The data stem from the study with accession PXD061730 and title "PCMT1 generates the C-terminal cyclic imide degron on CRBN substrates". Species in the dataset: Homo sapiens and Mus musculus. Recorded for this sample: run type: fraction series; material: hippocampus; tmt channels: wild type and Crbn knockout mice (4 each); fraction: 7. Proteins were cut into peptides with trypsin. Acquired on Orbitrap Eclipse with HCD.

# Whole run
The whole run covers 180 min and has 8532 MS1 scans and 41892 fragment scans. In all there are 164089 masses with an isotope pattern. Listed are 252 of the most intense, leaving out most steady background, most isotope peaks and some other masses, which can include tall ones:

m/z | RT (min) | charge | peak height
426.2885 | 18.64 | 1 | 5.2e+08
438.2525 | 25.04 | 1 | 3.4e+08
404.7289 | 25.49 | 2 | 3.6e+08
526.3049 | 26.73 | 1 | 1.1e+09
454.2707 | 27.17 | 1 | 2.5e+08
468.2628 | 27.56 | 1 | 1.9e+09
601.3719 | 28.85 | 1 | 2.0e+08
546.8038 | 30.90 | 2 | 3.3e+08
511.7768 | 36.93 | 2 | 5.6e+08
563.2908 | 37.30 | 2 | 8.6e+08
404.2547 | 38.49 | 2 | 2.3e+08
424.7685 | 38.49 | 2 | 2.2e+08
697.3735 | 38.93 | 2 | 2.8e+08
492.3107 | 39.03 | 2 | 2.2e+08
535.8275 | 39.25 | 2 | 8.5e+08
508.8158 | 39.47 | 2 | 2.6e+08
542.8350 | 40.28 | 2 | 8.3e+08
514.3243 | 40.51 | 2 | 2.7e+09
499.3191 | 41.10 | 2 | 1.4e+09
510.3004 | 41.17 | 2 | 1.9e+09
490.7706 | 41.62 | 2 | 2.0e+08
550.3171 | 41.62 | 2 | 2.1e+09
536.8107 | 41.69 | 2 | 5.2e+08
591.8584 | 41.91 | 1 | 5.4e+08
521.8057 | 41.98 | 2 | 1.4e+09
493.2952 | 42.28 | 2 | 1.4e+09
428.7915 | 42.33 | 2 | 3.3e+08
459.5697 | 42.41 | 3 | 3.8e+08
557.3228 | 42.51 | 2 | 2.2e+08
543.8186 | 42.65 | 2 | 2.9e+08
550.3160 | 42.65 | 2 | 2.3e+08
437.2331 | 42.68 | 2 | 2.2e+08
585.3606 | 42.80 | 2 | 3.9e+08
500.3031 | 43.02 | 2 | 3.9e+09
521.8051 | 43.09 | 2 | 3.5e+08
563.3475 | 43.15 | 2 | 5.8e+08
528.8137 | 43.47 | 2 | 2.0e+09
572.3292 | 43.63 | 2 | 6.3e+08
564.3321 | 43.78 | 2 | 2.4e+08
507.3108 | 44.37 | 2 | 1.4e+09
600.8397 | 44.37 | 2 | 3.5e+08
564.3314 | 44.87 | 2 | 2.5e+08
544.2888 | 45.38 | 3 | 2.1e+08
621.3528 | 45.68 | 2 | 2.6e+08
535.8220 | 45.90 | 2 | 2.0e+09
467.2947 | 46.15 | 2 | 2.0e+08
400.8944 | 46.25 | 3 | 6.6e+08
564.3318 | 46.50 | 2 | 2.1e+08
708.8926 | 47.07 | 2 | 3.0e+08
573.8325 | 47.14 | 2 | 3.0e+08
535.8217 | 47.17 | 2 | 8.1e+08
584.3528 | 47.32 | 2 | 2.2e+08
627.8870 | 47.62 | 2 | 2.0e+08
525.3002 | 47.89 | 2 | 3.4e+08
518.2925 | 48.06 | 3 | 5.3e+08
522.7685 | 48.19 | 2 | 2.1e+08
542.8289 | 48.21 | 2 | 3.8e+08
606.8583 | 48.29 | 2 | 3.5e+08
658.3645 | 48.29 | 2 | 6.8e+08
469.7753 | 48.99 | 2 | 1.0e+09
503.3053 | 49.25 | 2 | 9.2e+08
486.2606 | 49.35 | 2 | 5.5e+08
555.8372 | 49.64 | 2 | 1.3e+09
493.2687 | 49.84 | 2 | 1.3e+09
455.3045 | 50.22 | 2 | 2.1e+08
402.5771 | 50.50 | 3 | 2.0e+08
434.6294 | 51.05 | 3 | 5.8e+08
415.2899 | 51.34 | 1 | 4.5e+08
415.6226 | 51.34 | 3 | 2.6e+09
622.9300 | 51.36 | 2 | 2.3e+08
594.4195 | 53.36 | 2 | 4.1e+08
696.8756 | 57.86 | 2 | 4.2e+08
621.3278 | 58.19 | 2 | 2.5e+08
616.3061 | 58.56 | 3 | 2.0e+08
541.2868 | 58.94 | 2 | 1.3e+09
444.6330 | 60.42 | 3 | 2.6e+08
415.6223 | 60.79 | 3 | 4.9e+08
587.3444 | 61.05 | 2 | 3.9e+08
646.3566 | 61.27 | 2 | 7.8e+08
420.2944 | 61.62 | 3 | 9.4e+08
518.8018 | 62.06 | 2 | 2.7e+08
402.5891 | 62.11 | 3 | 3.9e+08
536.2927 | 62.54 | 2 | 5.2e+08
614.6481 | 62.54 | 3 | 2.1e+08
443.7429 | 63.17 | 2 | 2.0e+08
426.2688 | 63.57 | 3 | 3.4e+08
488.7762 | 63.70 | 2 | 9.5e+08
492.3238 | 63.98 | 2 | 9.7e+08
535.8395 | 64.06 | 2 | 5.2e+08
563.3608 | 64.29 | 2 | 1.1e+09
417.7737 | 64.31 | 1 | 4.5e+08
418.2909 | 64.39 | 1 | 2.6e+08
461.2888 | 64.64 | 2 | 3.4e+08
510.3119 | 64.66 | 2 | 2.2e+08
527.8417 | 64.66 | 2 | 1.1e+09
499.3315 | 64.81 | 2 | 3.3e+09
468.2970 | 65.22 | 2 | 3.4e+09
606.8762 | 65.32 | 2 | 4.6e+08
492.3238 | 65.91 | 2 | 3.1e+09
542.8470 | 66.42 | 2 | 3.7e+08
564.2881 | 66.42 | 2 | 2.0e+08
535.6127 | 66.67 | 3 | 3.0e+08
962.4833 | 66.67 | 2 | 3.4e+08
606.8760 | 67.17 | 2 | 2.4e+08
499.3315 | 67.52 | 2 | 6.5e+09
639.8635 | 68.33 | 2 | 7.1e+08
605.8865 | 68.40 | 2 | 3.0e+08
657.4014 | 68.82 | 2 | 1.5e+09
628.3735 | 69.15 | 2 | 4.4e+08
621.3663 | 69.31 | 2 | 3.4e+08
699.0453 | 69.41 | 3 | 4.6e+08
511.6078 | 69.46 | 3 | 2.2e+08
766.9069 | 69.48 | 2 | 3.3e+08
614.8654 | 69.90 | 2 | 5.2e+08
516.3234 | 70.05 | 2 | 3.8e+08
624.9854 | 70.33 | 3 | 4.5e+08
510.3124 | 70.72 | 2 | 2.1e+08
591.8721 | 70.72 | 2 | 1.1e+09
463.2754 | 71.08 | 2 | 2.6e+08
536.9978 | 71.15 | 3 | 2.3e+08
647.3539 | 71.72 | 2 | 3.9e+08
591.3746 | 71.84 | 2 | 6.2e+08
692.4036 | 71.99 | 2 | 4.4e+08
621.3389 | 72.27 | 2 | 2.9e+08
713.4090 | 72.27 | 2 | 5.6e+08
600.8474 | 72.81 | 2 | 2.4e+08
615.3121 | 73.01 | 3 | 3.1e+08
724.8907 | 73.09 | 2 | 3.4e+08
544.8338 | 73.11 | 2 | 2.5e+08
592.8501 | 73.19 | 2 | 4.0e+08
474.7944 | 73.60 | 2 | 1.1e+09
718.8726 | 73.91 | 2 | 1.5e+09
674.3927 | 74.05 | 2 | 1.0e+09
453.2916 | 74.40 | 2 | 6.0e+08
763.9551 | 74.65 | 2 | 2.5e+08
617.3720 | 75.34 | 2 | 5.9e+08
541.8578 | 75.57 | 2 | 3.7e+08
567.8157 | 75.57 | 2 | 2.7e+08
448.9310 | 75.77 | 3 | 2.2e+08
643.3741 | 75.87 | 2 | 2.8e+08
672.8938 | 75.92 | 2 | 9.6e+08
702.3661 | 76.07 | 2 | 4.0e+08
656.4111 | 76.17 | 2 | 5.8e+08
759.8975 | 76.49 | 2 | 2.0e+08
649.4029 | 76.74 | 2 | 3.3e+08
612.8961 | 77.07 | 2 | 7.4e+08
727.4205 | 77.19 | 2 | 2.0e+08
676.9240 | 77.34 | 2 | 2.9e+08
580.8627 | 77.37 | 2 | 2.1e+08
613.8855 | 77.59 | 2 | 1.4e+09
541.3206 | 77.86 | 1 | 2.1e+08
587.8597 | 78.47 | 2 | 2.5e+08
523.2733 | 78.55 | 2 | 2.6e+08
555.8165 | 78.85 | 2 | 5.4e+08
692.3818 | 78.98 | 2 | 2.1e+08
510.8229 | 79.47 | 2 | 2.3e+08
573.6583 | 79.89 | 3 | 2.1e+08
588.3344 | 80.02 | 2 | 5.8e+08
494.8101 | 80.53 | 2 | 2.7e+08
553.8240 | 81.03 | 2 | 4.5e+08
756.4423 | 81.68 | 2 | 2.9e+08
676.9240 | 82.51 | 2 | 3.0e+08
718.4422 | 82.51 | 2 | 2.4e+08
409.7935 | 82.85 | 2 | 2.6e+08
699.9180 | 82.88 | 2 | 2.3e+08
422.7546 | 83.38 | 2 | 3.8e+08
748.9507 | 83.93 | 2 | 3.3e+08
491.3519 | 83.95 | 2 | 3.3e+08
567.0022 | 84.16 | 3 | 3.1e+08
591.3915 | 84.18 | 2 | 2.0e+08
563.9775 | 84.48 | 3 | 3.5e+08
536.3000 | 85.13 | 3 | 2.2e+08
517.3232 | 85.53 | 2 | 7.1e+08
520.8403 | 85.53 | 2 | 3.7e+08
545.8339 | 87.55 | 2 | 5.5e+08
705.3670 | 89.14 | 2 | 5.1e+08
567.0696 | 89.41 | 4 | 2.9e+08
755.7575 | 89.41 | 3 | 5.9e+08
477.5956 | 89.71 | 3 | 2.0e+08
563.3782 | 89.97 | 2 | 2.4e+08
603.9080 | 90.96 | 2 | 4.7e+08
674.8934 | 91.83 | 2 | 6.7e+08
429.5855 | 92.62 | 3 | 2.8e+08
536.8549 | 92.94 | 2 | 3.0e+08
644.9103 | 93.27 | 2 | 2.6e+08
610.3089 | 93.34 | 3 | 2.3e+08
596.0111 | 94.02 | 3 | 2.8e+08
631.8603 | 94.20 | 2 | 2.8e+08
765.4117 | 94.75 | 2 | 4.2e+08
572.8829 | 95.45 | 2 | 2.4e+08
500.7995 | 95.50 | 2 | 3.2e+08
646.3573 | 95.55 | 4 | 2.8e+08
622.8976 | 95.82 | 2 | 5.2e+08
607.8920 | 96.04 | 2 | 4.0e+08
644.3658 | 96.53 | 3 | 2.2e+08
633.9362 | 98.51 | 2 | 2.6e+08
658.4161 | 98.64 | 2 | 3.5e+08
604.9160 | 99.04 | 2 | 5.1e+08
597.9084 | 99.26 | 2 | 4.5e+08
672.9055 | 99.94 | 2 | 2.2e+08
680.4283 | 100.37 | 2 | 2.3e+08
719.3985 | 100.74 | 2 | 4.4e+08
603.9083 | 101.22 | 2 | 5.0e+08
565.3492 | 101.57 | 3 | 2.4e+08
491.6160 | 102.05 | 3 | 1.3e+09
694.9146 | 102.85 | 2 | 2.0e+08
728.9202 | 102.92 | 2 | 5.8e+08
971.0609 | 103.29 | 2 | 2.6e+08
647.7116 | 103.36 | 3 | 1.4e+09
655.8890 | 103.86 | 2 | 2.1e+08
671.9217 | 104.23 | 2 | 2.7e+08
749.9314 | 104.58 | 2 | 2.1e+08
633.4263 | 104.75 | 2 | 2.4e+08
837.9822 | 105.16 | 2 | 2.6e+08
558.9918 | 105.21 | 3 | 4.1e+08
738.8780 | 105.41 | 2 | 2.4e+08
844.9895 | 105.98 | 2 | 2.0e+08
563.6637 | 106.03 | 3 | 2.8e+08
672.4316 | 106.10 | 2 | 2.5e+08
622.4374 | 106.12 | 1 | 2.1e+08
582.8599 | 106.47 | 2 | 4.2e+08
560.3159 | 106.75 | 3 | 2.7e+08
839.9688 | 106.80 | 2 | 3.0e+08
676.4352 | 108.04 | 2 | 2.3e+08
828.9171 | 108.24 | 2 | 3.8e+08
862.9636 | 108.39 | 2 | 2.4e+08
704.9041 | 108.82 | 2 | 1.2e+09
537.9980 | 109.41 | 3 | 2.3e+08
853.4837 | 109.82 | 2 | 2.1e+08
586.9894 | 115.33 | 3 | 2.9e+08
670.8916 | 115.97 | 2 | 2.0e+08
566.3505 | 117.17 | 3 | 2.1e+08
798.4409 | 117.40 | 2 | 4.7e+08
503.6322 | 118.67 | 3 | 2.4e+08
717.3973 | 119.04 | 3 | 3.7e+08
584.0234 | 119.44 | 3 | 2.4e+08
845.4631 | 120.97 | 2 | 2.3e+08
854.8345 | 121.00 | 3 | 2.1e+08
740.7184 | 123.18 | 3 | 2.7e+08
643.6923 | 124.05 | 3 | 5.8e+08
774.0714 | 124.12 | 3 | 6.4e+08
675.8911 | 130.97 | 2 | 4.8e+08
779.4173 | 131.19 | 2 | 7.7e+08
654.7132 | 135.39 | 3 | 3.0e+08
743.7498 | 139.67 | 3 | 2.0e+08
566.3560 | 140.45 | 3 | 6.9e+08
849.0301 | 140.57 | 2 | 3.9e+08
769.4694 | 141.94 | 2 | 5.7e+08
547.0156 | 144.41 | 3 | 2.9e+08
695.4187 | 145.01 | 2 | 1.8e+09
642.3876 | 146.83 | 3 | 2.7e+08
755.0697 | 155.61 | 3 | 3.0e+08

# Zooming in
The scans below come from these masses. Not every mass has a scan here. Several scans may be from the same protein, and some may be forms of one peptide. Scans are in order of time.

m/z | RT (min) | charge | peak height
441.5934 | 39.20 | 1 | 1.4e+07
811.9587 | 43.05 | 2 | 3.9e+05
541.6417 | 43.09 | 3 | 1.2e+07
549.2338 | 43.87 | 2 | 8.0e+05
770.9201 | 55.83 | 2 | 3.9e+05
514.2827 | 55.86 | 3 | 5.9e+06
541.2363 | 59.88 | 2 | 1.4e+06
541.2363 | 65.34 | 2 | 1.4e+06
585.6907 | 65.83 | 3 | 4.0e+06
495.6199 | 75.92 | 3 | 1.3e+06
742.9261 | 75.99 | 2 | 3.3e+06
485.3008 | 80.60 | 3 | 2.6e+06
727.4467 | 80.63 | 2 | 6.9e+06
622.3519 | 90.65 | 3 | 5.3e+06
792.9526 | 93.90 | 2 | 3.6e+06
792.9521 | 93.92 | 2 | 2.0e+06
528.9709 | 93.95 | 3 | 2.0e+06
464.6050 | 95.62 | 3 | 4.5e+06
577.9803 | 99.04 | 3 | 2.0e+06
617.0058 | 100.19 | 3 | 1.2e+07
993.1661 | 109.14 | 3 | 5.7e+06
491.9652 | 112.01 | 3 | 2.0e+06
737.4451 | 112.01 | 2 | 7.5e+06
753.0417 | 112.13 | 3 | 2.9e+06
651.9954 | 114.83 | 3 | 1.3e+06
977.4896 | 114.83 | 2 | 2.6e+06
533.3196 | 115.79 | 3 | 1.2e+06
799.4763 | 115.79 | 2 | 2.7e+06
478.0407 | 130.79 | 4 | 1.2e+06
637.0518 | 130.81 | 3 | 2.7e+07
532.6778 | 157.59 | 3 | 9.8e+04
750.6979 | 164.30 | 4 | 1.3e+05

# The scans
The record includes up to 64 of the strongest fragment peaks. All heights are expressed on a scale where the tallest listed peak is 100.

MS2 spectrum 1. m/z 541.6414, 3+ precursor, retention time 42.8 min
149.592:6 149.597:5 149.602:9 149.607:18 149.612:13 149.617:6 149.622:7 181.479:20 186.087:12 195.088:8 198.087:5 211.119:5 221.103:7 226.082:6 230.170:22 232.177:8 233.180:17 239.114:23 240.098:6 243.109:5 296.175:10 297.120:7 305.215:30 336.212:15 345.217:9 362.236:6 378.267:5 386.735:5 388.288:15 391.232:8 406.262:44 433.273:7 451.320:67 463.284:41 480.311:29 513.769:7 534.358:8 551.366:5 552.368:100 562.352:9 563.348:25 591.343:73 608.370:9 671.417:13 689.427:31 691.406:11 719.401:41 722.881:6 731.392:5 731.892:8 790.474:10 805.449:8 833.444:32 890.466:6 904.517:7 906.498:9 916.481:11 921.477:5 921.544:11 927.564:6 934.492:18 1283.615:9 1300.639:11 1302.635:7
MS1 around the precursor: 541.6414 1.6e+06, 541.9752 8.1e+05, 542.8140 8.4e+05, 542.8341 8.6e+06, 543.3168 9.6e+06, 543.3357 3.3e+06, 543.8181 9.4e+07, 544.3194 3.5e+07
Peak assignments:
186.087	internal-GQ
211.119	internal-TH-CO
221.103	internal-TH-H2O
239.114	internal-TH
243.109	internal-QN
305.215	cleaved tag
336.212	y3-H2O++
345.217	y3++
378.267	a1
386.735	y4-H2O++
406.262	b1
451.320	y1
463.284	b2
534.358	y2-H2O
552.368	y2
563.348	a3
591.343	b3
671.417	y3-H2O
689.427	y3
691.406	a4
719.401	b4
790.474	y4
805.449	a5
833.444	b5
904.517	y5
906.498	a6
916.481	b6-H2O
934.492	b6
Top hit: (tmtpro)-TGQQNTHTK(tmtpro), very high
Source protein: Neurofibromin (Nf1, Q04690)

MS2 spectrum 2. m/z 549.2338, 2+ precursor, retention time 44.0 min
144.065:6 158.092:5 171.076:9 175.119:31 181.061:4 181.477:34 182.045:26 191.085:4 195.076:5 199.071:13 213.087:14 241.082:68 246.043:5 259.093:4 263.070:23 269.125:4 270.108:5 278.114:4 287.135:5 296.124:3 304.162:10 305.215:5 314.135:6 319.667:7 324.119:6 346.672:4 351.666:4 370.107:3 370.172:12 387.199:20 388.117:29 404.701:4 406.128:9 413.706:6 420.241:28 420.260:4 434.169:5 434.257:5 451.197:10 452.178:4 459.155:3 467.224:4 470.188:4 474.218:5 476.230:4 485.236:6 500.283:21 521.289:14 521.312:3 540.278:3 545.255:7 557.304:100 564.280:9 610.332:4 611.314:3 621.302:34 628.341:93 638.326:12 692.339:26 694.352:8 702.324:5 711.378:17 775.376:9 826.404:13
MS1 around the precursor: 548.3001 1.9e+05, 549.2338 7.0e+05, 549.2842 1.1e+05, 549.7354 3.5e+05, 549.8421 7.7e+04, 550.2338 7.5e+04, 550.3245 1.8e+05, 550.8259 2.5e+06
Peak assignments:
144.065	b1
158.092	y1-NH3
175.119	y1
241.082	b2-H2O
259.093	b2
287.135	y2-NH3
304.162	y2
346.672	y6++
387.199	y3-CH4SO
388.117	b3-H2O
406.128	b3
434.169	y3-NH3
451.197	y3
459.155	b4-H2O
470.188	b5-CH4SO
500.283	y4-CH4SO
557.304	y5-CH4SO
564.280	y4
621.302	y5
628.341	y6-CH4SO
692.339	y6
775.376	y7-CH4SO
Top hit: (ac)-TDM(ox)AGLM(ox)ER, very high
Source protein: Adenylyl cyclase-associated protein 2 (Cap2, Q9CYT6)

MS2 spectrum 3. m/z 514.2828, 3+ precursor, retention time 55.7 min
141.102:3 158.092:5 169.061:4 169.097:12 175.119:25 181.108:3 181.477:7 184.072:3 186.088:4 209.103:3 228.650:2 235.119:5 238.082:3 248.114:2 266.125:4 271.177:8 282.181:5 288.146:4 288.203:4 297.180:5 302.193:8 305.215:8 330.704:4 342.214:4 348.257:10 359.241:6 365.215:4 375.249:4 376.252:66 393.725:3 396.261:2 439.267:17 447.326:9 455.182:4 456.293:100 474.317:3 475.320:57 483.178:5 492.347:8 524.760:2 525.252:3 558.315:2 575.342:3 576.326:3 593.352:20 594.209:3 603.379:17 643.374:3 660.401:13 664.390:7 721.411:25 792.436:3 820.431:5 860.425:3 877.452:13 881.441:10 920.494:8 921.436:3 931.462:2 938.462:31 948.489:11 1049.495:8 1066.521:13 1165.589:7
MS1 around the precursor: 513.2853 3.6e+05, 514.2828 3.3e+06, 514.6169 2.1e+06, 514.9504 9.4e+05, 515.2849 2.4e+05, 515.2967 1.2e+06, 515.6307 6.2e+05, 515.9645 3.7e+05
Peak assignments:
141.102	internal-PA-CO
158.092	y1-NH3
169.097	internal-PA
175.119	y1
181.108	internal-AH-CO
186.088	internal-QG
209.103	internal-AH
228.650	y4++
235.119	internal-HP
266.125	internal-GAH
271.177	y2-NH3
282.181	internal-PAI
288.203	y2
297.180	y5++
305.215	cleaved tag
342.214	y3-NH3
348.257	a1
359.241	y3
376.252	b1
439.267	y4-NH3
447.326	a2
456.293	y4
475.320	b2
525.252	y10-NH3++
576.326	y5-NH3
593.352	y5
603.379	b3
643.374	b4-NH3
660.401	b4
664.390	y6
721.411	y7
792.436	a5
820.431	b5
860.425	b6-NH3
877.452	b6
881.441	y8
920.494	a7
921.436	y9-NH3
931.462	b7-NH3
938.462	y9
948.489	b7
1049.495	y10-NH3
1066.521	y10
1165.589	y11
Top hit: (tmtpro)-AVQGC(cam)GAHPAIR, very high
Source protein: Neurofibromin (Nf1, Q04690)

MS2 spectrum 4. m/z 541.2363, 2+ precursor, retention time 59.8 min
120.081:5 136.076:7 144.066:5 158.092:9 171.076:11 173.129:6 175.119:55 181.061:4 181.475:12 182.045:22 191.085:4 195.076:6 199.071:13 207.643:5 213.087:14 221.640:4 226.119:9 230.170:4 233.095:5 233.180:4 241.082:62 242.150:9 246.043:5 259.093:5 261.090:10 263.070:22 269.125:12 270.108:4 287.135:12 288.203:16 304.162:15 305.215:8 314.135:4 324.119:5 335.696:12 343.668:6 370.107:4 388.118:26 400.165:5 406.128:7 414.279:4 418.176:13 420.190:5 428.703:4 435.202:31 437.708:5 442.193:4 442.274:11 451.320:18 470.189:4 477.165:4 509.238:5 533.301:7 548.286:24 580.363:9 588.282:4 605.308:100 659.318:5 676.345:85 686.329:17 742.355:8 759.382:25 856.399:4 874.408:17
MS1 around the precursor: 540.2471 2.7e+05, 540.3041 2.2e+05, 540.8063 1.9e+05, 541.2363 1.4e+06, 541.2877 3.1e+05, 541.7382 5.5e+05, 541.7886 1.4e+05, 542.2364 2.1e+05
Against scan 2, this peptide measures about 15.99 Da lighter. Recurring here: scan 2's b1, b2, b3, y1 and y2. Shifted by that mass: that scan's y3 to 435.202, y4 to 548.286, y5 to 605.308, y6 to 676.345.
Peak assignments:
144.066	b1
158.092	y1-NH3
175.119	y1
233.095	internal-ME-CO
241.082	b2-H2O
242.150	internal-AGL
259.093	b2
261.090	internal-ME
263.070	internal-DM(ox)
287.135	y2-NH3
304.162	y2
388.118	b3-H2O
406.128	b3
418.176	y3-NH3
435.202	y3
470.189	b5-CH4SO
477.165	b4
509.238	parent-CH4SO++
548.286	y4
588.282	y5-NH3
605.308	y5
659.318	y6-NH3
676.345	y6
759.382	y7-CH4SO
874.408	y8-CH4SO
Top hit: (ac)-TDM(ox)AGLMER, very high
Source protein: Adenylyl cyclase-associated protein 2 (Cap2, Q9CYT6)

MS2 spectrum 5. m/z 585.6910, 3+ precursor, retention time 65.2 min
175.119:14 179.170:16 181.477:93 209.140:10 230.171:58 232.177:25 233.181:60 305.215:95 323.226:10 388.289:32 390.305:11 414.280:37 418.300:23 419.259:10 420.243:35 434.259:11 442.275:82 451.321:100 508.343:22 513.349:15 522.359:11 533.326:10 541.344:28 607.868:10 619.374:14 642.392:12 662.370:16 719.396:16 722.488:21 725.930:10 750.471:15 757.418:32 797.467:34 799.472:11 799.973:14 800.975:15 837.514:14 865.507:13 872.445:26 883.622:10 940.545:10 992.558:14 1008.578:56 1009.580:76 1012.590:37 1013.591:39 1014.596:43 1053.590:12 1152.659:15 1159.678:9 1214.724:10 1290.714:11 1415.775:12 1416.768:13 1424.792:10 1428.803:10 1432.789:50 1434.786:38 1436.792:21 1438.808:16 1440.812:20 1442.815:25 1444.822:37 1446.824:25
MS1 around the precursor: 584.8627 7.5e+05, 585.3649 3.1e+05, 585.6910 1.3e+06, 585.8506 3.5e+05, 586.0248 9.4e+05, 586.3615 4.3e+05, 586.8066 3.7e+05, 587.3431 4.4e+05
Peak assignments:
305.215	cleaved tag
414.280	a1
442.275	b1
451.321	y1
513.349	a2
541.344	b2
607.868	y5++
642.392	b3
757.418	b4
872.445	b5
883.622	y2
1214.724	y5
Top hit: (tmtpro)-HVTDDK(tmtpro)K(tmtpro), very high
Source protein: Adenylyl cyclase-associated protein 2 (Cap2, Q9CYT6)

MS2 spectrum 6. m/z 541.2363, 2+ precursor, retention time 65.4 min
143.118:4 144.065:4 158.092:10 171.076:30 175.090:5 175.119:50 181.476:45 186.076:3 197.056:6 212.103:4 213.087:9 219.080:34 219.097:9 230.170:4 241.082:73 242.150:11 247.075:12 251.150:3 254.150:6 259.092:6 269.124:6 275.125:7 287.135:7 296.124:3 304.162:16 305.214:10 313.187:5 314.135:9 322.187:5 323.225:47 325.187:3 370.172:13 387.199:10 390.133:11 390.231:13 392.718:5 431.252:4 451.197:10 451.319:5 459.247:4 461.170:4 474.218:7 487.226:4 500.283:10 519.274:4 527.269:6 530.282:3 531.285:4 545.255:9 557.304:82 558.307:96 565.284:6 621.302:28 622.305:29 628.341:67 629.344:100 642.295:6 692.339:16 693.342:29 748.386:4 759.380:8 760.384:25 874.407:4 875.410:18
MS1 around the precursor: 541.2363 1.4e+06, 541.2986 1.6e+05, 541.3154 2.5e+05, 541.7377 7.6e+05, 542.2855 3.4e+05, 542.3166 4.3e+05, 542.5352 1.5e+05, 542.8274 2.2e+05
Same precursor as scan 4, but 6 min later. A modification may sit on another residue here, which would move the fragments between the two sites. The peaks in common include scan 4's b1, b2, y1 and y2.
Peak assignments:
144.065	b1
158.092	y1-NH3
175.119	y1
241.082	b2-H2O
242.150	internal-AGL
259.092	b2
287.135	y2-NH3
304.162	y2
387.199	y3-CH4SO
390.133	b3
451.197	y3
461.170	b4
500.283	y4-CH4SO
557.304	y5-CH4SO
621.302	y5
628.341	y6-CH4SO
692.339	y6
759.380	y7-CH4SO
874.407	y8-CH4SO
Top hit: (ac)-TDMAGLM(ox)ER, very high
Source protein: Adenylyl cyclase-associated protein 2 (Cap2, Q9CYT6)

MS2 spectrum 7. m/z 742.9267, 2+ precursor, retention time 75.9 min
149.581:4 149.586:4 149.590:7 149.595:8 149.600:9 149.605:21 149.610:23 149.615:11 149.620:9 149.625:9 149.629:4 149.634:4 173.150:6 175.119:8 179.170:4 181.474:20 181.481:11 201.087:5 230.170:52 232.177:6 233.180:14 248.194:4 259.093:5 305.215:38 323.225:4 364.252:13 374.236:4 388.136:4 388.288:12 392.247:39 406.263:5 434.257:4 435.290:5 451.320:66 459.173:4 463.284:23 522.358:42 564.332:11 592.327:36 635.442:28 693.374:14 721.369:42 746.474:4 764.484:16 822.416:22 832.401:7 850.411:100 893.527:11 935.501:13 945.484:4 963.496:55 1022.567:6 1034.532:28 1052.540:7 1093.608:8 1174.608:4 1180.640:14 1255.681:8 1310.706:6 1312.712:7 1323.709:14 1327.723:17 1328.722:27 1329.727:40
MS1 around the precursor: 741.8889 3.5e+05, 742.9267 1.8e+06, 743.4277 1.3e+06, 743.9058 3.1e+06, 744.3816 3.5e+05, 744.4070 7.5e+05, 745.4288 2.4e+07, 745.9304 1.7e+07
Peak assignments:
201.087	internal-AE
259.093	internal-EE
305.215	cleaved tag
364.252	a1
374.236	y4-NH3++
388.136	internal-EEE
392.247	b1
435.290	a2
451.320	y1
459.173	internal-AEEE
463.284	b2
522.358	y2
564.332	a3
592.327	b3
635.442	y3
693.374	a4
721.369	b4
746.474	y4-H2O
764.484	y4
822.416	a5
832.401	b5-H2O
850.411	b5
893.527	y5
935.501	a6
945.484	b6-H2O
963.496	b6
1022.567	y6
1034.532	b7
1093.608	y7
Top hit: (tmtpro)-SAEEELAK(tmtpro), very high
Source protein: Megakaryocyte-associated tyrosine-protein kinase (Matk, P41242)

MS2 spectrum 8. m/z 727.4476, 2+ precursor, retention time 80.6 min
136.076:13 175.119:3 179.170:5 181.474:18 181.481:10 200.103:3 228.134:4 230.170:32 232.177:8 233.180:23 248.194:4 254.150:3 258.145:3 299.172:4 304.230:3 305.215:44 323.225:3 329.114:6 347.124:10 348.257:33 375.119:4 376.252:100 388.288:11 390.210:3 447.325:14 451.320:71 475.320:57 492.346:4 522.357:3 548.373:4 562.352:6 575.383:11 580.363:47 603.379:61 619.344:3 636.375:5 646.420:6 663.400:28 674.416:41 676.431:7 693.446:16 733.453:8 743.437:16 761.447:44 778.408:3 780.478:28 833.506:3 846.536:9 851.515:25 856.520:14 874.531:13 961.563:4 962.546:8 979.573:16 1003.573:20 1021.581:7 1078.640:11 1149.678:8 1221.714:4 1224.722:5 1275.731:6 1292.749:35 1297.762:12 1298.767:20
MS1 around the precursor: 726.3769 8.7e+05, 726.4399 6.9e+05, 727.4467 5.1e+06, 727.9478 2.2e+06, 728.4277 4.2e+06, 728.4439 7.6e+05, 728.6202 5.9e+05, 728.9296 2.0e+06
Peak assignments:
200.103	internal-QA
228.134	internal-VQ
299.172	internal-VQA
305.215	cleaved tag
348.257	a1
376.252	b1
447.325	a2
451.320	y1
475.320	b2
562.352	y2-H2O
575.383	a3
580.363	y2
603.379	b3
646.420	a4
674.416	b4
693.446	y3
733.453	a5
743.437	b5-H2O
761.447	b5
780.478	y4
833.506	y5-H2O
846.536	a6
851.515	y5
856.520	b6-H2O
874.531	b6
961.563	y6-H2O
962.546	y6-NH3
979.573	y6
1003.573	b7
1078.640	y7
Top hit: (tmtpro)-AVQASIEK(tmtpro), very high
Source protein: Probable thioesterase PNKD (Pnkd, Q69ZP3)

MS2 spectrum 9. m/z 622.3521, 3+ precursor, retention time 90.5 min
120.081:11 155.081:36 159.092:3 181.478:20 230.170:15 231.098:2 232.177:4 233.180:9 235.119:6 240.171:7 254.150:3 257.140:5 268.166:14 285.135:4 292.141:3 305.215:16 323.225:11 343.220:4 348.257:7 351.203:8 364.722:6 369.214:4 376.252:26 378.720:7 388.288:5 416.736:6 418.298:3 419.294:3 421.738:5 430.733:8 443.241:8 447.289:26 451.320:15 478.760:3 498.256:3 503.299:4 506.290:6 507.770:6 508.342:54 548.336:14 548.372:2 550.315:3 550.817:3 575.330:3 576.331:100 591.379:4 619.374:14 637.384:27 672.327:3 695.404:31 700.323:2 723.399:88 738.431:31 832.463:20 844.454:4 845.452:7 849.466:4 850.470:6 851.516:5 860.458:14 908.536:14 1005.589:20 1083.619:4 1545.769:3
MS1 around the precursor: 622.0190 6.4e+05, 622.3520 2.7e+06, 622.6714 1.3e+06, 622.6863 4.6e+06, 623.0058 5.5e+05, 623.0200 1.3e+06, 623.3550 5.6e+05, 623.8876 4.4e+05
Peak assignments:
120.081	Imm-F
155.081	internal-PG
231.098	internal-TE
235.119	internal-HP
257.140	internal-FH-CO
268.166	internal-PGL
285.135	internal-FH
292.141	internal-HPG
305.215	cleaved tag
348.257	a1
369.214	internal-PGLT
376.252	b1
419.294	a2
430.733	b5++
447.289	b2
451.320	y1
498.256	internal-PGLTE
503.299	y7++
507.770	b7++
508.342	y2
548.336	a3
576.331	b3
619.374	y3-H2O
637.384	y3
695.404	a4
723.399	b4
738.431	y4
832.463	a5
851.516	y5
860.458	b5
908.536	y6
1005.589	y7
Top hit: (tmtpro)-AAEFHPGLTEGK(tmtpro), very high
Source protein: Microtubule-associated protein (Map4, E9PZ43)

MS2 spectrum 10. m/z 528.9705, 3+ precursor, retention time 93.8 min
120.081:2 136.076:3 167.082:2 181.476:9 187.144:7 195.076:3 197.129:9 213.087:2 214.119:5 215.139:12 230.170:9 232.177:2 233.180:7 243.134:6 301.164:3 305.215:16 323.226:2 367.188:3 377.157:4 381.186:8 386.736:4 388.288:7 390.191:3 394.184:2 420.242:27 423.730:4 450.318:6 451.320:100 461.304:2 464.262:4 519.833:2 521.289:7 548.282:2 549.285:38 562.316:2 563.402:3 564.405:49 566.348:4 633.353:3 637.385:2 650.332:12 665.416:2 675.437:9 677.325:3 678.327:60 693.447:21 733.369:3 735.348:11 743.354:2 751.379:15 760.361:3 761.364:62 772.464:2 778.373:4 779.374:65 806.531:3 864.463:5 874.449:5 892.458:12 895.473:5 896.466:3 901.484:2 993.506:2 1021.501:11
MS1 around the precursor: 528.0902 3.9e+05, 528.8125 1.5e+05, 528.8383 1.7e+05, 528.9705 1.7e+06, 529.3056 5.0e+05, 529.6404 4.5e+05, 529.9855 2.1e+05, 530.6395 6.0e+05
Peak assignments:
187.144	internal-TL-CO
197.129	internal-TL-H2O
215.139	internal-TL
243.134	internal-LE
305.215	cleaved tag
420.242	b1
451.320	y1
521.289	a2
549.285	b2
564.405	y2
650.332	a3
675.437	y3-H2O
678.327	b3
693.447	y3
751.379	a4
761.364	b4-H2O
779.374	b4
806.531	y4
864.463	a5
874.449	b5-H2O
892.458	b5
993.506	a6
1021.501	b6
Top hit: (tmtpro)-DEETLELK(tmtpro), very high
Source protein: Kinesin-like protein KIF3B (Kif3b, Q61771)

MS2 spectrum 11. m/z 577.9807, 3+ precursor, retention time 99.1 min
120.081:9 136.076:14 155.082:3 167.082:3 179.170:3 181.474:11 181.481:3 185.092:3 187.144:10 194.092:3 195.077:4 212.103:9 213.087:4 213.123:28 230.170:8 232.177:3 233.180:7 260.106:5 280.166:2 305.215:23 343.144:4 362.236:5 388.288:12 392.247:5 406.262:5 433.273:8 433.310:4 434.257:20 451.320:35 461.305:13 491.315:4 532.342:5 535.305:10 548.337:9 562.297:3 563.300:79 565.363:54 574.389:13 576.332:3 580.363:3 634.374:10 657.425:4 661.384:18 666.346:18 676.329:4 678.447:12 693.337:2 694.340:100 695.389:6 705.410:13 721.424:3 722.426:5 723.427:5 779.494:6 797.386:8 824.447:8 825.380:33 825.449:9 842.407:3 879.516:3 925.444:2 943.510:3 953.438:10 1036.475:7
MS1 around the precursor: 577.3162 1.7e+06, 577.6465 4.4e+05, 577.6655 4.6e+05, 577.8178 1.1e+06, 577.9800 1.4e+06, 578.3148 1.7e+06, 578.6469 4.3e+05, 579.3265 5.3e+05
Peak assignments:
260.106	internal-MQ
305.215	cleaved tag
406.262	a1
433.310	y1-H2O
434.257	b1
451.320	y1
535.305	a2
548.337	y2-NH3
563.300	b2
565.363	y2
666.346	a3
676.329	b3-H2O
678.447	y3
694.340	b3
779.494	y4
797.386	a4
825.380	b4
925.444	a5
953.438	b5
1036.475	b6-H2O
Top hit: (tmtpro)-EEMMQTLNK(tmtpro), very high
Source protein: Disheveled-associated activator of morphogenesis 1 (Daam1, Q8BPM0)

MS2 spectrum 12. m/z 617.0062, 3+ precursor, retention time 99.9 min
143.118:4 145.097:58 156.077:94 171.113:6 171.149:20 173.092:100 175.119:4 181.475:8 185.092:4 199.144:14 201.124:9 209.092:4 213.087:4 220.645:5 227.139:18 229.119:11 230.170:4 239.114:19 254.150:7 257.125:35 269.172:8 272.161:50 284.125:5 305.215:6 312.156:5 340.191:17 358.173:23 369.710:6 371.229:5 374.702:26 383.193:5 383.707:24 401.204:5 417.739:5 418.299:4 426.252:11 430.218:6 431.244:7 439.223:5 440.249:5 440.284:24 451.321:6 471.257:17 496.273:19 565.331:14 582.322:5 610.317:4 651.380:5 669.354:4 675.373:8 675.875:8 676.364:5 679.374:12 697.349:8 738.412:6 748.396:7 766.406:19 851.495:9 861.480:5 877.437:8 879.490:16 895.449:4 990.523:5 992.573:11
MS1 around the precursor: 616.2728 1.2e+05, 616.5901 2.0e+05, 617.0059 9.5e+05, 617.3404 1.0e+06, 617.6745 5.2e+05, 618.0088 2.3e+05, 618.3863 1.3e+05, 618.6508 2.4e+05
Peak assignments: none
Top hit: unassigned

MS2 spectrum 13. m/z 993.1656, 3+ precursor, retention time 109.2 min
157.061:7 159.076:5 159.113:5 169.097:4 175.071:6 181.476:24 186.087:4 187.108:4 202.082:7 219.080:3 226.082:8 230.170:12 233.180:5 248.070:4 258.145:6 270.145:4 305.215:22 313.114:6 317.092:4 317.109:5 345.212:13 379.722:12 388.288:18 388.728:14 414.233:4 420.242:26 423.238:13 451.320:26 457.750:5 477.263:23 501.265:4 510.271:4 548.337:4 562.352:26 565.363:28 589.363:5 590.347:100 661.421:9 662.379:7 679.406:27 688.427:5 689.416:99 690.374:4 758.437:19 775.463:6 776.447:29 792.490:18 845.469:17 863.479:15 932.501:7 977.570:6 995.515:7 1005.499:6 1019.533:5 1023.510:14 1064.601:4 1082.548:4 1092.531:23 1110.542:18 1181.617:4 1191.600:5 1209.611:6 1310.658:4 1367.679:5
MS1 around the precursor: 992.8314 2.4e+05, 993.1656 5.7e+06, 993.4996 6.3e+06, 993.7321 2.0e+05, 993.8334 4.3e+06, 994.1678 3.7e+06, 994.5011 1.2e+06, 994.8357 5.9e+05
Peak assignments:
157.061	internal-SS-H2O
159.076	internal-TG
159.113	internal-VS-CO
169.097	internal-VS-H2O
175.071	internal-SS
186.087	internal-GQ
187.108	internal-VS
202.082	internal-NS
219.080	internal-MS
248.070	internal-SC(cam)
258.145	internal-VTG
305.215	cleaved tag
317.109	internal-SDN
420.242	b1
451.320	y1
477.263	b2
548.337	y2-NH3
562.352	a3
565.363	y2
590.347	b3
661.421	a4
662.379	y3-NH3
679.406	y3
689.416	b4
758.437	b5-H2O
775.463	y4-NH3
776.447	b5
792.490	y4
845.469	b6-H2O
863.479	b6
977.570	y6
995.515	a7
1005.499	b7-H2O
1023.510	b7
1064.601	y7
1082.548	a8
1092.531	b8-H2O
1110.542	b8
1181.617	a9
1191.600	b9-H2O
1209.611	b9
1310.658	b10
1367.679	b11
Top hit: (tmtpro)-N(deam)GLVSSC(cam)SVTGVMSDNSGQLNNK(tmtpro), very high
Source protein: Microtubule-associated protein (Map4, E9PZ43)

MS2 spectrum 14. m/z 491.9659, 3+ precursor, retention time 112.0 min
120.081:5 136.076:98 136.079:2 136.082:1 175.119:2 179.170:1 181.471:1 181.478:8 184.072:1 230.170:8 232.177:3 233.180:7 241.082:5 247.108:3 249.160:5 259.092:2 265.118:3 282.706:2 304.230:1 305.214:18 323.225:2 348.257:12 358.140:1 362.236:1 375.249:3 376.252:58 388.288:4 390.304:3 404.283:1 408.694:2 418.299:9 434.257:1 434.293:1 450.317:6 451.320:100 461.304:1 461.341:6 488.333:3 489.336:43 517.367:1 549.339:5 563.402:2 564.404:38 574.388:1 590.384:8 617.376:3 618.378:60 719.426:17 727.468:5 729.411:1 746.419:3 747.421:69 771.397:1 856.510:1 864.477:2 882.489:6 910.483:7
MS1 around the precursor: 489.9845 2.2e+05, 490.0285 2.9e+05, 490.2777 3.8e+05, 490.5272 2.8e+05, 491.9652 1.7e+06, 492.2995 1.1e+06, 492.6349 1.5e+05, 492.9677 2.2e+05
Peak assignments:
136.076	Imm-Y
241.082	internal-EE-H2O
259.092	internal-EE
282.706	y2++
305.214	cleaved tag
348.257	a1
376.252	b1
434.293	y1-NH3
451.320	y1
461.341	a2
489.336	b2
564.404	y2
590.384	a3
618.378	b3
719.426	a4
727.468	y3
729.411	b4-H2O
747.421	b4
856.510	y4
882.489	a5
910.483	b5
Top hit: (tmtpro)-AIEEYLK(tmtpro), very high
Source protein: Disabled homolog 2-interacting protein (Dab2ip, Q3UHC7)

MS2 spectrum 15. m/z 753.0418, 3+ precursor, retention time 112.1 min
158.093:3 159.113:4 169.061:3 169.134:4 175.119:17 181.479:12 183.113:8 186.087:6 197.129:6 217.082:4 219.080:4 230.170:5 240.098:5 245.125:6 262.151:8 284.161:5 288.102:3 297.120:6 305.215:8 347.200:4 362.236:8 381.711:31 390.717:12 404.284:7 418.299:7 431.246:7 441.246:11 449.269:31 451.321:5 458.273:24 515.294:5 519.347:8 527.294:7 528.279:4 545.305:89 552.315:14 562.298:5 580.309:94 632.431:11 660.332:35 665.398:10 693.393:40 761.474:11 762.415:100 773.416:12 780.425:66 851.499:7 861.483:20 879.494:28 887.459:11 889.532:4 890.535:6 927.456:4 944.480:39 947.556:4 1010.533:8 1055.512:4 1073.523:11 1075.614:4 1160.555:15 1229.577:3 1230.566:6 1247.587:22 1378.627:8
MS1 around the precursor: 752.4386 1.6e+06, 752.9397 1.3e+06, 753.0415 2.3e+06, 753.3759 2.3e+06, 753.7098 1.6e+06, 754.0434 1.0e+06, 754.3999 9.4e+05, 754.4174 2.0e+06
Peak assignments:
158.093	y1-NH3
169.134	internal-PV-CO
175.119	y1
197.129	internal-PV
217.082	internal-SE
219.080	internal-SM
245.125	y2-NH3
262.151	y2
284.161	internal-SPV
305.215	cleaved tag
362.236	b1
441.246	y4-NH3
449.269	b2
458.273	y4
527.294	y5-H2O
528.279	y5-NH3
545.305	y5
552.315	a3
562.298	b3-H2O
580.309	b3
660.332	y6
665.398	a4
693.393	b4
762.415	b5-H2O
773.416	y7
780.425	b5
851.499	a6
861.483	b6-H2O
879.494	b6
887.459	y8
927.456	y9-NH3
944.480	y9
1010.533	b7
1055.512	y10-H2O
1073.523	y10
1160.555	y11
1229.577	y12-H2O
1230.566	y12-NH3
1247.587	y12
1378.627	y13
Top hit: (tmtpro)-GSMISVMSSEGNIDSPVSR, very high
Source protein: Neurofibromin (Nf1, Q04690)

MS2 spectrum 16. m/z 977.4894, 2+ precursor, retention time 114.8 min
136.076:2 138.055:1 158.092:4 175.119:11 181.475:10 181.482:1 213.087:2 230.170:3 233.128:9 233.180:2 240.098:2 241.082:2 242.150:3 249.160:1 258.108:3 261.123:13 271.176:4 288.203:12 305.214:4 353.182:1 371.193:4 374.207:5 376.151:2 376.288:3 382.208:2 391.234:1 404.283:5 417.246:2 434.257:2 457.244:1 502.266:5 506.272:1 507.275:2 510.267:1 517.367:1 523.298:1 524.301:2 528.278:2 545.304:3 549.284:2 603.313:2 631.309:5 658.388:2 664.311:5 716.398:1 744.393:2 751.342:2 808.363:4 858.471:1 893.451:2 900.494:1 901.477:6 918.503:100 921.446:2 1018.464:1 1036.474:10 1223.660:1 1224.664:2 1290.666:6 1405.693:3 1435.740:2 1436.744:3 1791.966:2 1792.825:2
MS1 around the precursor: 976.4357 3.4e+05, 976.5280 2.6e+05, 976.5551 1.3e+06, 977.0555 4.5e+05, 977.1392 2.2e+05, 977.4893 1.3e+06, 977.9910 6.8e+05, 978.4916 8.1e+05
Peak assignments:
136.076	Imm-Y
158.092	y1-NH3
175.119	y1
213.087	internal-DP
233.128	internal-PY-CO
240.098	internal-QE-H2O
242.150	internal-IQ
258.108	internal-QE
261.123	internal-PY
271.176	y2-NH3
288.203	y2
305.214	cleaved tag
353.182	internal-IQE-H2O
371.193	internal-IQE
374.207	internal-PYI
376.151	internal-DPY
417.246	y3
434.257	b1
502.266	internal-PYIQ
528.278	y4-NH3
545.304	y4
549.284	b2
631.309	internal-PYIQE
658.388	y5
664.311	b3
744.393	internal-PYIQEL
751.342	b4
808.363	b5
893.451	a6
900.494	y7-H2O
901.477	y7-NH3
918.503	y7
921.446	b6
1018.464	b7-H2O
1036.474	b7
1290.666	y11
1405.693	y12
Top hit: (tmtpro)-EDDSGLDPYIQELR, very high
Source protein: Uroporphyrinogen-III synthase (Uros, P51163)

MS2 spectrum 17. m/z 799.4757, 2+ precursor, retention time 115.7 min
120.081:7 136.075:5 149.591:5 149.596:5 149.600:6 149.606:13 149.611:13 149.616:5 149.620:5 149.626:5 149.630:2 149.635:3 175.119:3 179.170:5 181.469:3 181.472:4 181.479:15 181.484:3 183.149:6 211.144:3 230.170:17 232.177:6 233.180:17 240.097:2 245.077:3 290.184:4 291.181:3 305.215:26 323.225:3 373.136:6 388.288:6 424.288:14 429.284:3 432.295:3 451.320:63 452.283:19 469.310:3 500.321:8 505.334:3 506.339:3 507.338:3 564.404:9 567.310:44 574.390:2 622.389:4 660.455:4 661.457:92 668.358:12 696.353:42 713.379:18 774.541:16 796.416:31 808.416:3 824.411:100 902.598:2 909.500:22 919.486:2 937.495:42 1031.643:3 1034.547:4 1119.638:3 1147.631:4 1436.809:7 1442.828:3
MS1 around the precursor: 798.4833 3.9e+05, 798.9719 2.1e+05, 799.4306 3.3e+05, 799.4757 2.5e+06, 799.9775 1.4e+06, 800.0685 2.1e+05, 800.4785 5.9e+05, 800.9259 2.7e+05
Peak assignments:
120.081	Imm-F
183.149	internal-LP-CO
211.144	internal-LP
245.077	internal-DE
305.215	cleaved tag
373.136	internal-DEQ
424.288	a1
451.320	y1
452.283	b1
564.404	y2
567.310	b2
661.457	y3
668.358	a3
696.353	b3
774.541	y4
796.416	a4
824.411	b4
902.598	y5
909.500	a5
919.486	b5-H2O
937.495	b5
1031.643	y6
1034.547	b6
1119.638	a7
1147.631	b7
Top hit: (tmtpro)-FDEQLPIK(tmtpro), very high
Source protein: Neurofibromin (Nf1, Q04690)

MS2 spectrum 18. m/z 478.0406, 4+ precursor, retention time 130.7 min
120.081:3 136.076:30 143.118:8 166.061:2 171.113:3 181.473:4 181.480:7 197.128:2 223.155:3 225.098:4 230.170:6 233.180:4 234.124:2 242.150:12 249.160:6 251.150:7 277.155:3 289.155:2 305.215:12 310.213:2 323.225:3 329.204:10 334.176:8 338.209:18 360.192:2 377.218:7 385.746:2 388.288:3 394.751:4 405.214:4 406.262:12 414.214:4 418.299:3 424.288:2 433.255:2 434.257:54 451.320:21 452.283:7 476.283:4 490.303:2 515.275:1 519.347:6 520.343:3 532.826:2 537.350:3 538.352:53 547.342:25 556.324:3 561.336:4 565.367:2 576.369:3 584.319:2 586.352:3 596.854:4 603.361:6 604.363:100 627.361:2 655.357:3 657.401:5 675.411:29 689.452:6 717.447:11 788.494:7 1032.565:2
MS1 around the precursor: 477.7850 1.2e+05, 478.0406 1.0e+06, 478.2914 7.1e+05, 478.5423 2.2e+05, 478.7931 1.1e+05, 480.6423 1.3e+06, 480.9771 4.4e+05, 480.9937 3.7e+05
Peak assignments:
136.076	Imm-Y
143.118	internal-LG-CO
171.113	internal-LG
223.155	internal-LH-CO
225.098	internal-HS
242.150	internal-GIA
249.160	internal-LY-CO
251.150	internal-LH
277.155	internal-LY
305.215	cleaved tag
329.204	y3-H2O++
334.176	internal-GLY
338.209	y3++
385.746	y4-H2O++
394.751	y4++
405.214	internal-AGLY
406.262	a1
414.214	internal-YLH
434.257	b1
451.320	y1
476.283	y5++
519.347	a2
520.343	y2-H2O
532.826	y6++
538.352	y2
547.342	b2
561.336	y7++
576.369	a3
586.352	b3-H2O
596.854	y8++
604.363	b3
657.401	y3-H2O
675.411	y3
689.452	a4
717.447	b4
Top hit: (tmtpro)-ELGIAGLYLHSK(tmtpro), very high
Source protein: Microtubule-associated protein (Map4, E9PZ43)

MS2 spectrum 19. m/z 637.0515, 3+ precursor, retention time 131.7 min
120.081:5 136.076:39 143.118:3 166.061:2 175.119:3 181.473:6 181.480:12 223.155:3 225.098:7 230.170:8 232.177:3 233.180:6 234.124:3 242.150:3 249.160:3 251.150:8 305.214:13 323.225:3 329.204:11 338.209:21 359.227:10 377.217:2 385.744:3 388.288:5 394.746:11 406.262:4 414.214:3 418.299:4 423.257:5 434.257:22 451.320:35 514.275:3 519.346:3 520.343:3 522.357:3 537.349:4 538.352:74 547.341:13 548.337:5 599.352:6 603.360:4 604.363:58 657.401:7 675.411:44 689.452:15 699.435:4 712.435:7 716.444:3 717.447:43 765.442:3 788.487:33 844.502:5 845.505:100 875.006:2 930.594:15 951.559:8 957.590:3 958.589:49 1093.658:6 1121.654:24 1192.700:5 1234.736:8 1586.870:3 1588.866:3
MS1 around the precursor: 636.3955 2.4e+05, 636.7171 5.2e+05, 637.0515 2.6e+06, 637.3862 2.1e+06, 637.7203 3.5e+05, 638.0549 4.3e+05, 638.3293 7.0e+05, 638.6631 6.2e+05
The same neutral mass as scan 18, in a different charge state. Shared peaks include that scan's b1, b2, b3, b4, y1, y2, y3 and y3++.
Peak assignments:
136.076	Imm-Y
223.155	internal-LH-CO
225.098	internal-HS
242.150	internal-GIA
251.150	internal-LH
305.214	cleaved tag
329.204	y3-H2O++
338.209	y3++
385.744	y4-H2O++
406.262	a1
414.214	internal-YLH
434.257	b1
451.320	y1
519.346	a2
520.343	y2-H2O
538.352	y2
547.341	b2
604.363	b3
657.401	y3-H2O
675.411	y3
689.452	a4
699.435	b4-H2O
717.447	b4
788.487	b5
845.505	b6
930.594	a7
951.559	y5
958.589	b7
1093.658	a8
1121.654	b8
1192.700	y8
1234.736	b9
Top hit: (tmtpro)-ELGIAGLYLHSK(tmtpro), very high
Source protein: Microtubule-associated protein (Map4, E9PZ43)

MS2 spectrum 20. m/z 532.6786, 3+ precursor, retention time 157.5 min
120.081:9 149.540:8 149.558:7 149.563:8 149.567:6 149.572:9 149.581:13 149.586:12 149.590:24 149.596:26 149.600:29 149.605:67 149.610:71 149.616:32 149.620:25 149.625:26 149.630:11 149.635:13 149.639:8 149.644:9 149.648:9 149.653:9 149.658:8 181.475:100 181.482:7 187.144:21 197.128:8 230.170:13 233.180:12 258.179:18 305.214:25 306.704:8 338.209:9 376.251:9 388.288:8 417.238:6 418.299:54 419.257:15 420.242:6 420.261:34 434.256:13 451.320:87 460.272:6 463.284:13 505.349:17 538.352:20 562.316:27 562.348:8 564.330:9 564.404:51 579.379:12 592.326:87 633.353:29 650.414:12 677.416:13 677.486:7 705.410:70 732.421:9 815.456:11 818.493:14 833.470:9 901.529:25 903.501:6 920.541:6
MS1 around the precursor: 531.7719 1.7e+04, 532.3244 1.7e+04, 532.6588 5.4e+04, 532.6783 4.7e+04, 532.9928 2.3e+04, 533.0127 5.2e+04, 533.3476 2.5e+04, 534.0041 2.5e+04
Peak assignments:
305.214	cleaved tag
376.251	b1
451.320	y1
463.284	b2
564.330	a3
564.404	y2
592.326	b3
677.416	a4
677.486	y3
705.410	b4
818.493	b5
901.529	b6-H2O
Top hit: (tmtpro)-ASELLTLLK(tmtpro), very high
Source protein: AP-5 complex subunit zeta-1 (Ap5z1, Q3U829)

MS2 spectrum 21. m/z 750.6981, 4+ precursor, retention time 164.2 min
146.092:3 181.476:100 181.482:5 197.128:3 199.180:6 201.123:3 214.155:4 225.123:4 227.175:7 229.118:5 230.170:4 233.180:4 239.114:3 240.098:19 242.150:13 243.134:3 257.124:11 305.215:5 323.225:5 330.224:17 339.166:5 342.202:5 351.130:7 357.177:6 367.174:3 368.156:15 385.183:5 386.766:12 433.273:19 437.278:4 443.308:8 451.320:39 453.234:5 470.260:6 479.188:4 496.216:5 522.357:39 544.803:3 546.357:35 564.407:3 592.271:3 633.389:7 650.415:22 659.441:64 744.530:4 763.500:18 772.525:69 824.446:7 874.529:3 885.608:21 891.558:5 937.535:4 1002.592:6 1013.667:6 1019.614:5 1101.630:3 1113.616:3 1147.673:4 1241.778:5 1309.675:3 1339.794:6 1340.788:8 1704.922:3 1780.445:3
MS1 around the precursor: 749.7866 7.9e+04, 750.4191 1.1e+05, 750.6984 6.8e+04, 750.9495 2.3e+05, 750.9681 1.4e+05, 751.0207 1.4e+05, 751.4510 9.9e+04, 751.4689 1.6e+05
Peak assignments:
199.180	internal-IL-CO
201.123	internal-LD-CO
214.155	internal-LQ-CO
225.123	internal-IE-H2O
227.175	internal-IL
229.118	internal-LD
242.150	internal-LQ
243.134	internal-IE
257.124	internal-QQ
305.215	cleaved tag
342.202	internal-LDL
357.177	internal-QLD
385.183	internal-QQQ
433.273	b1
451.320	y1
470.260	internal-LQLD
522.357	y2
546.357	b2
633.389	y3-NH3
650.415	y3
659.441	b3
744.530	a4
763.500	y4
772.525	b4
874.529	y5-NH3
885.608	b5
891.558	y5
1002.592	y6-NH3
1013.667	b6
1019.614	y6
1147.673	y7
1241.778	b8
Top hit: (tmtpro)-QILLLQLDLIEQQQQQLQAK(tmtpro), very high
Source protein: Male-specific lethal 1 homolog (Msl1, Q6PDM1)

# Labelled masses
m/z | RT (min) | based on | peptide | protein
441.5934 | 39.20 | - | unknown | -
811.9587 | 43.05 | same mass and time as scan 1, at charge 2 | (tmtpro)-TGQQNTHTK(tmtpro) | Nf1
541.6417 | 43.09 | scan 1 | (tmtpro)-TGQQNTHTK(tmtpro) | Nf1
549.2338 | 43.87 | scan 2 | (ac)-TDM(ox)AGLM(ox)ER | Cap2
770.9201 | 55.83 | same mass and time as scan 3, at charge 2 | (tmtpro)-AVQGC(cam)GAHPAIR | Nf1
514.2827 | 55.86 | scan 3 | (tmtpro)-AVQGC(cam)GAHPAIR | Nf1
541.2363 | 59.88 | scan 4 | (ac)-TDM(ox)AGLMER | Cap2
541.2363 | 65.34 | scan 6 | (ac)-TDMAGLM(ox)ER | Cap2
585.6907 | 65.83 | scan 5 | (tmtpro)-HVTDDK(tmtpro)K(tmtpro) | Cap2
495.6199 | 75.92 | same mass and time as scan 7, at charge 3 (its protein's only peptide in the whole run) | (tmtpro)-SAEEELAK(tmtpro) | Matk (rests on one peptide)
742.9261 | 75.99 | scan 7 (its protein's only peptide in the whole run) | (tmtpro)-SAEEELAK(tmtpro) | Matk (rests on one peptide)
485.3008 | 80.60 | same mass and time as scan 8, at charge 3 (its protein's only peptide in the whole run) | (tmtpro)-AVQASIEK(tmtpro) | Pnkd (rests on one peptide)
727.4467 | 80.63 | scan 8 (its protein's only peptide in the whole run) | (tmtpro)-AVQASIEK(tmtpro) | Pnkd (rests on one peptide)
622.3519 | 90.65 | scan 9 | (tmtpro)-AAEFHPGLTEGK(tmtpro) | Map4
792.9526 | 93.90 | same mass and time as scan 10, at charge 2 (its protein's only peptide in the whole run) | (tmtpro)-DEETLELK(tmtpro) | Kif3b (rests on one peptide)
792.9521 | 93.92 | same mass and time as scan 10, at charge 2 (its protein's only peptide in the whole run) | (tmtpro)-DEETLELK(tmtpro) | Kif3b (rests on one peptide)
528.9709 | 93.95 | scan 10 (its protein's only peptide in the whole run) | (tmtpro)-DEETLELK(tmtpro) | Kif3b (rests on one peptide)
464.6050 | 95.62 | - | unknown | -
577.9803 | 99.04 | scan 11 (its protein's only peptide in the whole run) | (tmtpro)-EEMMQTLNK(tmtpro) | Daam1 (rests on one peptide)
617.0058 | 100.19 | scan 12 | unknown | -
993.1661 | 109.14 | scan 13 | (tmtpro)-N(deam)GLVSSC(cam)SVTGVMSDNSGQLNNK(tmtpro) | Map4
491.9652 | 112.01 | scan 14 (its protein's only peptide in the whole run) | (tmtpro)-AIEEYLK(tmtpro) | Dab2ip (rests on one peptide)
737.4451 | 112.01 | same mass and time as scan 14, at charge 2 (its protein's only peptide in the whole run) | (tmtpro)-AIEEYLK(tmtpro) | Dab2ip (rests on one peptide)
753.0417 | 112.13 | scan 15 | (tmtpro)-GSMISVMSSEGNIDSPVSR | Nf1
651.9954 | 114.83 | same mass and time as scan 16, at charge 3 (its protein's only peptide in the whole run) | (tmtpro)-EDDSGLDPYIQELR | Uros (rests on one peptide)
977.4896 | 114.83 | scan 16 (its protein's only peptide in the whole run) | (tmtpro)-EDDSGLDPYIQELR | Uros (rests on one peptide)
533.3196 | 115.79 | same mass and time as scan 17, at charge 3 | (tmtpro)-FDEQLPIK(tmtpro) | Nf1
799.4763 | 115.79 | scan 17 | (tmtpro)-FDEQLPIK(tmtpro) | Nf1
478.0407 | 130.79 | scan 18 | (tmtpro)-ELGIAGLYLHSK(tmtpro) | Map4
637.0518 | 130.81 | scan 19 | (tmtpro)-ELGIAGLYLHSK(tmtpro) | Map4
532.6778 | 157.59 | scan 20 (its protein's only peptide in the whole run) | (tmtpro)-ASELLTLLK(tmtpro) | Ap5z1 (rests on one peptide)
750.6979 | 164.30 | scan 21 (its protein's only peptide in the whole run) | (tmtpro)-QILLLQLDLIEQQQQQLQAK(tmtpro) | Msl1 (rests on one peptide)

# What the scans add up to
- Scans 1, 3, 15 and 17: 4 peptides of Neurofibromin (Nf1, Q04690). These scans cover residues 17-33, 450-461 and 877-895 of its 2841 residues.
- Scans 2, 4, 5 and 6: 2 peptides of Adenylyl cyclase-associated protein 2 (Cap2, Q9CYT6). These scans cover residues 2-10 and 279-285 of its 476 residues.
- Scans 9, 13, 18 and 19: 3 peptides of Microtubule-associated protein (Map4, E9PZ43). These scans cover residues 130-141, 207-229 and 409-420 of its 933 residues.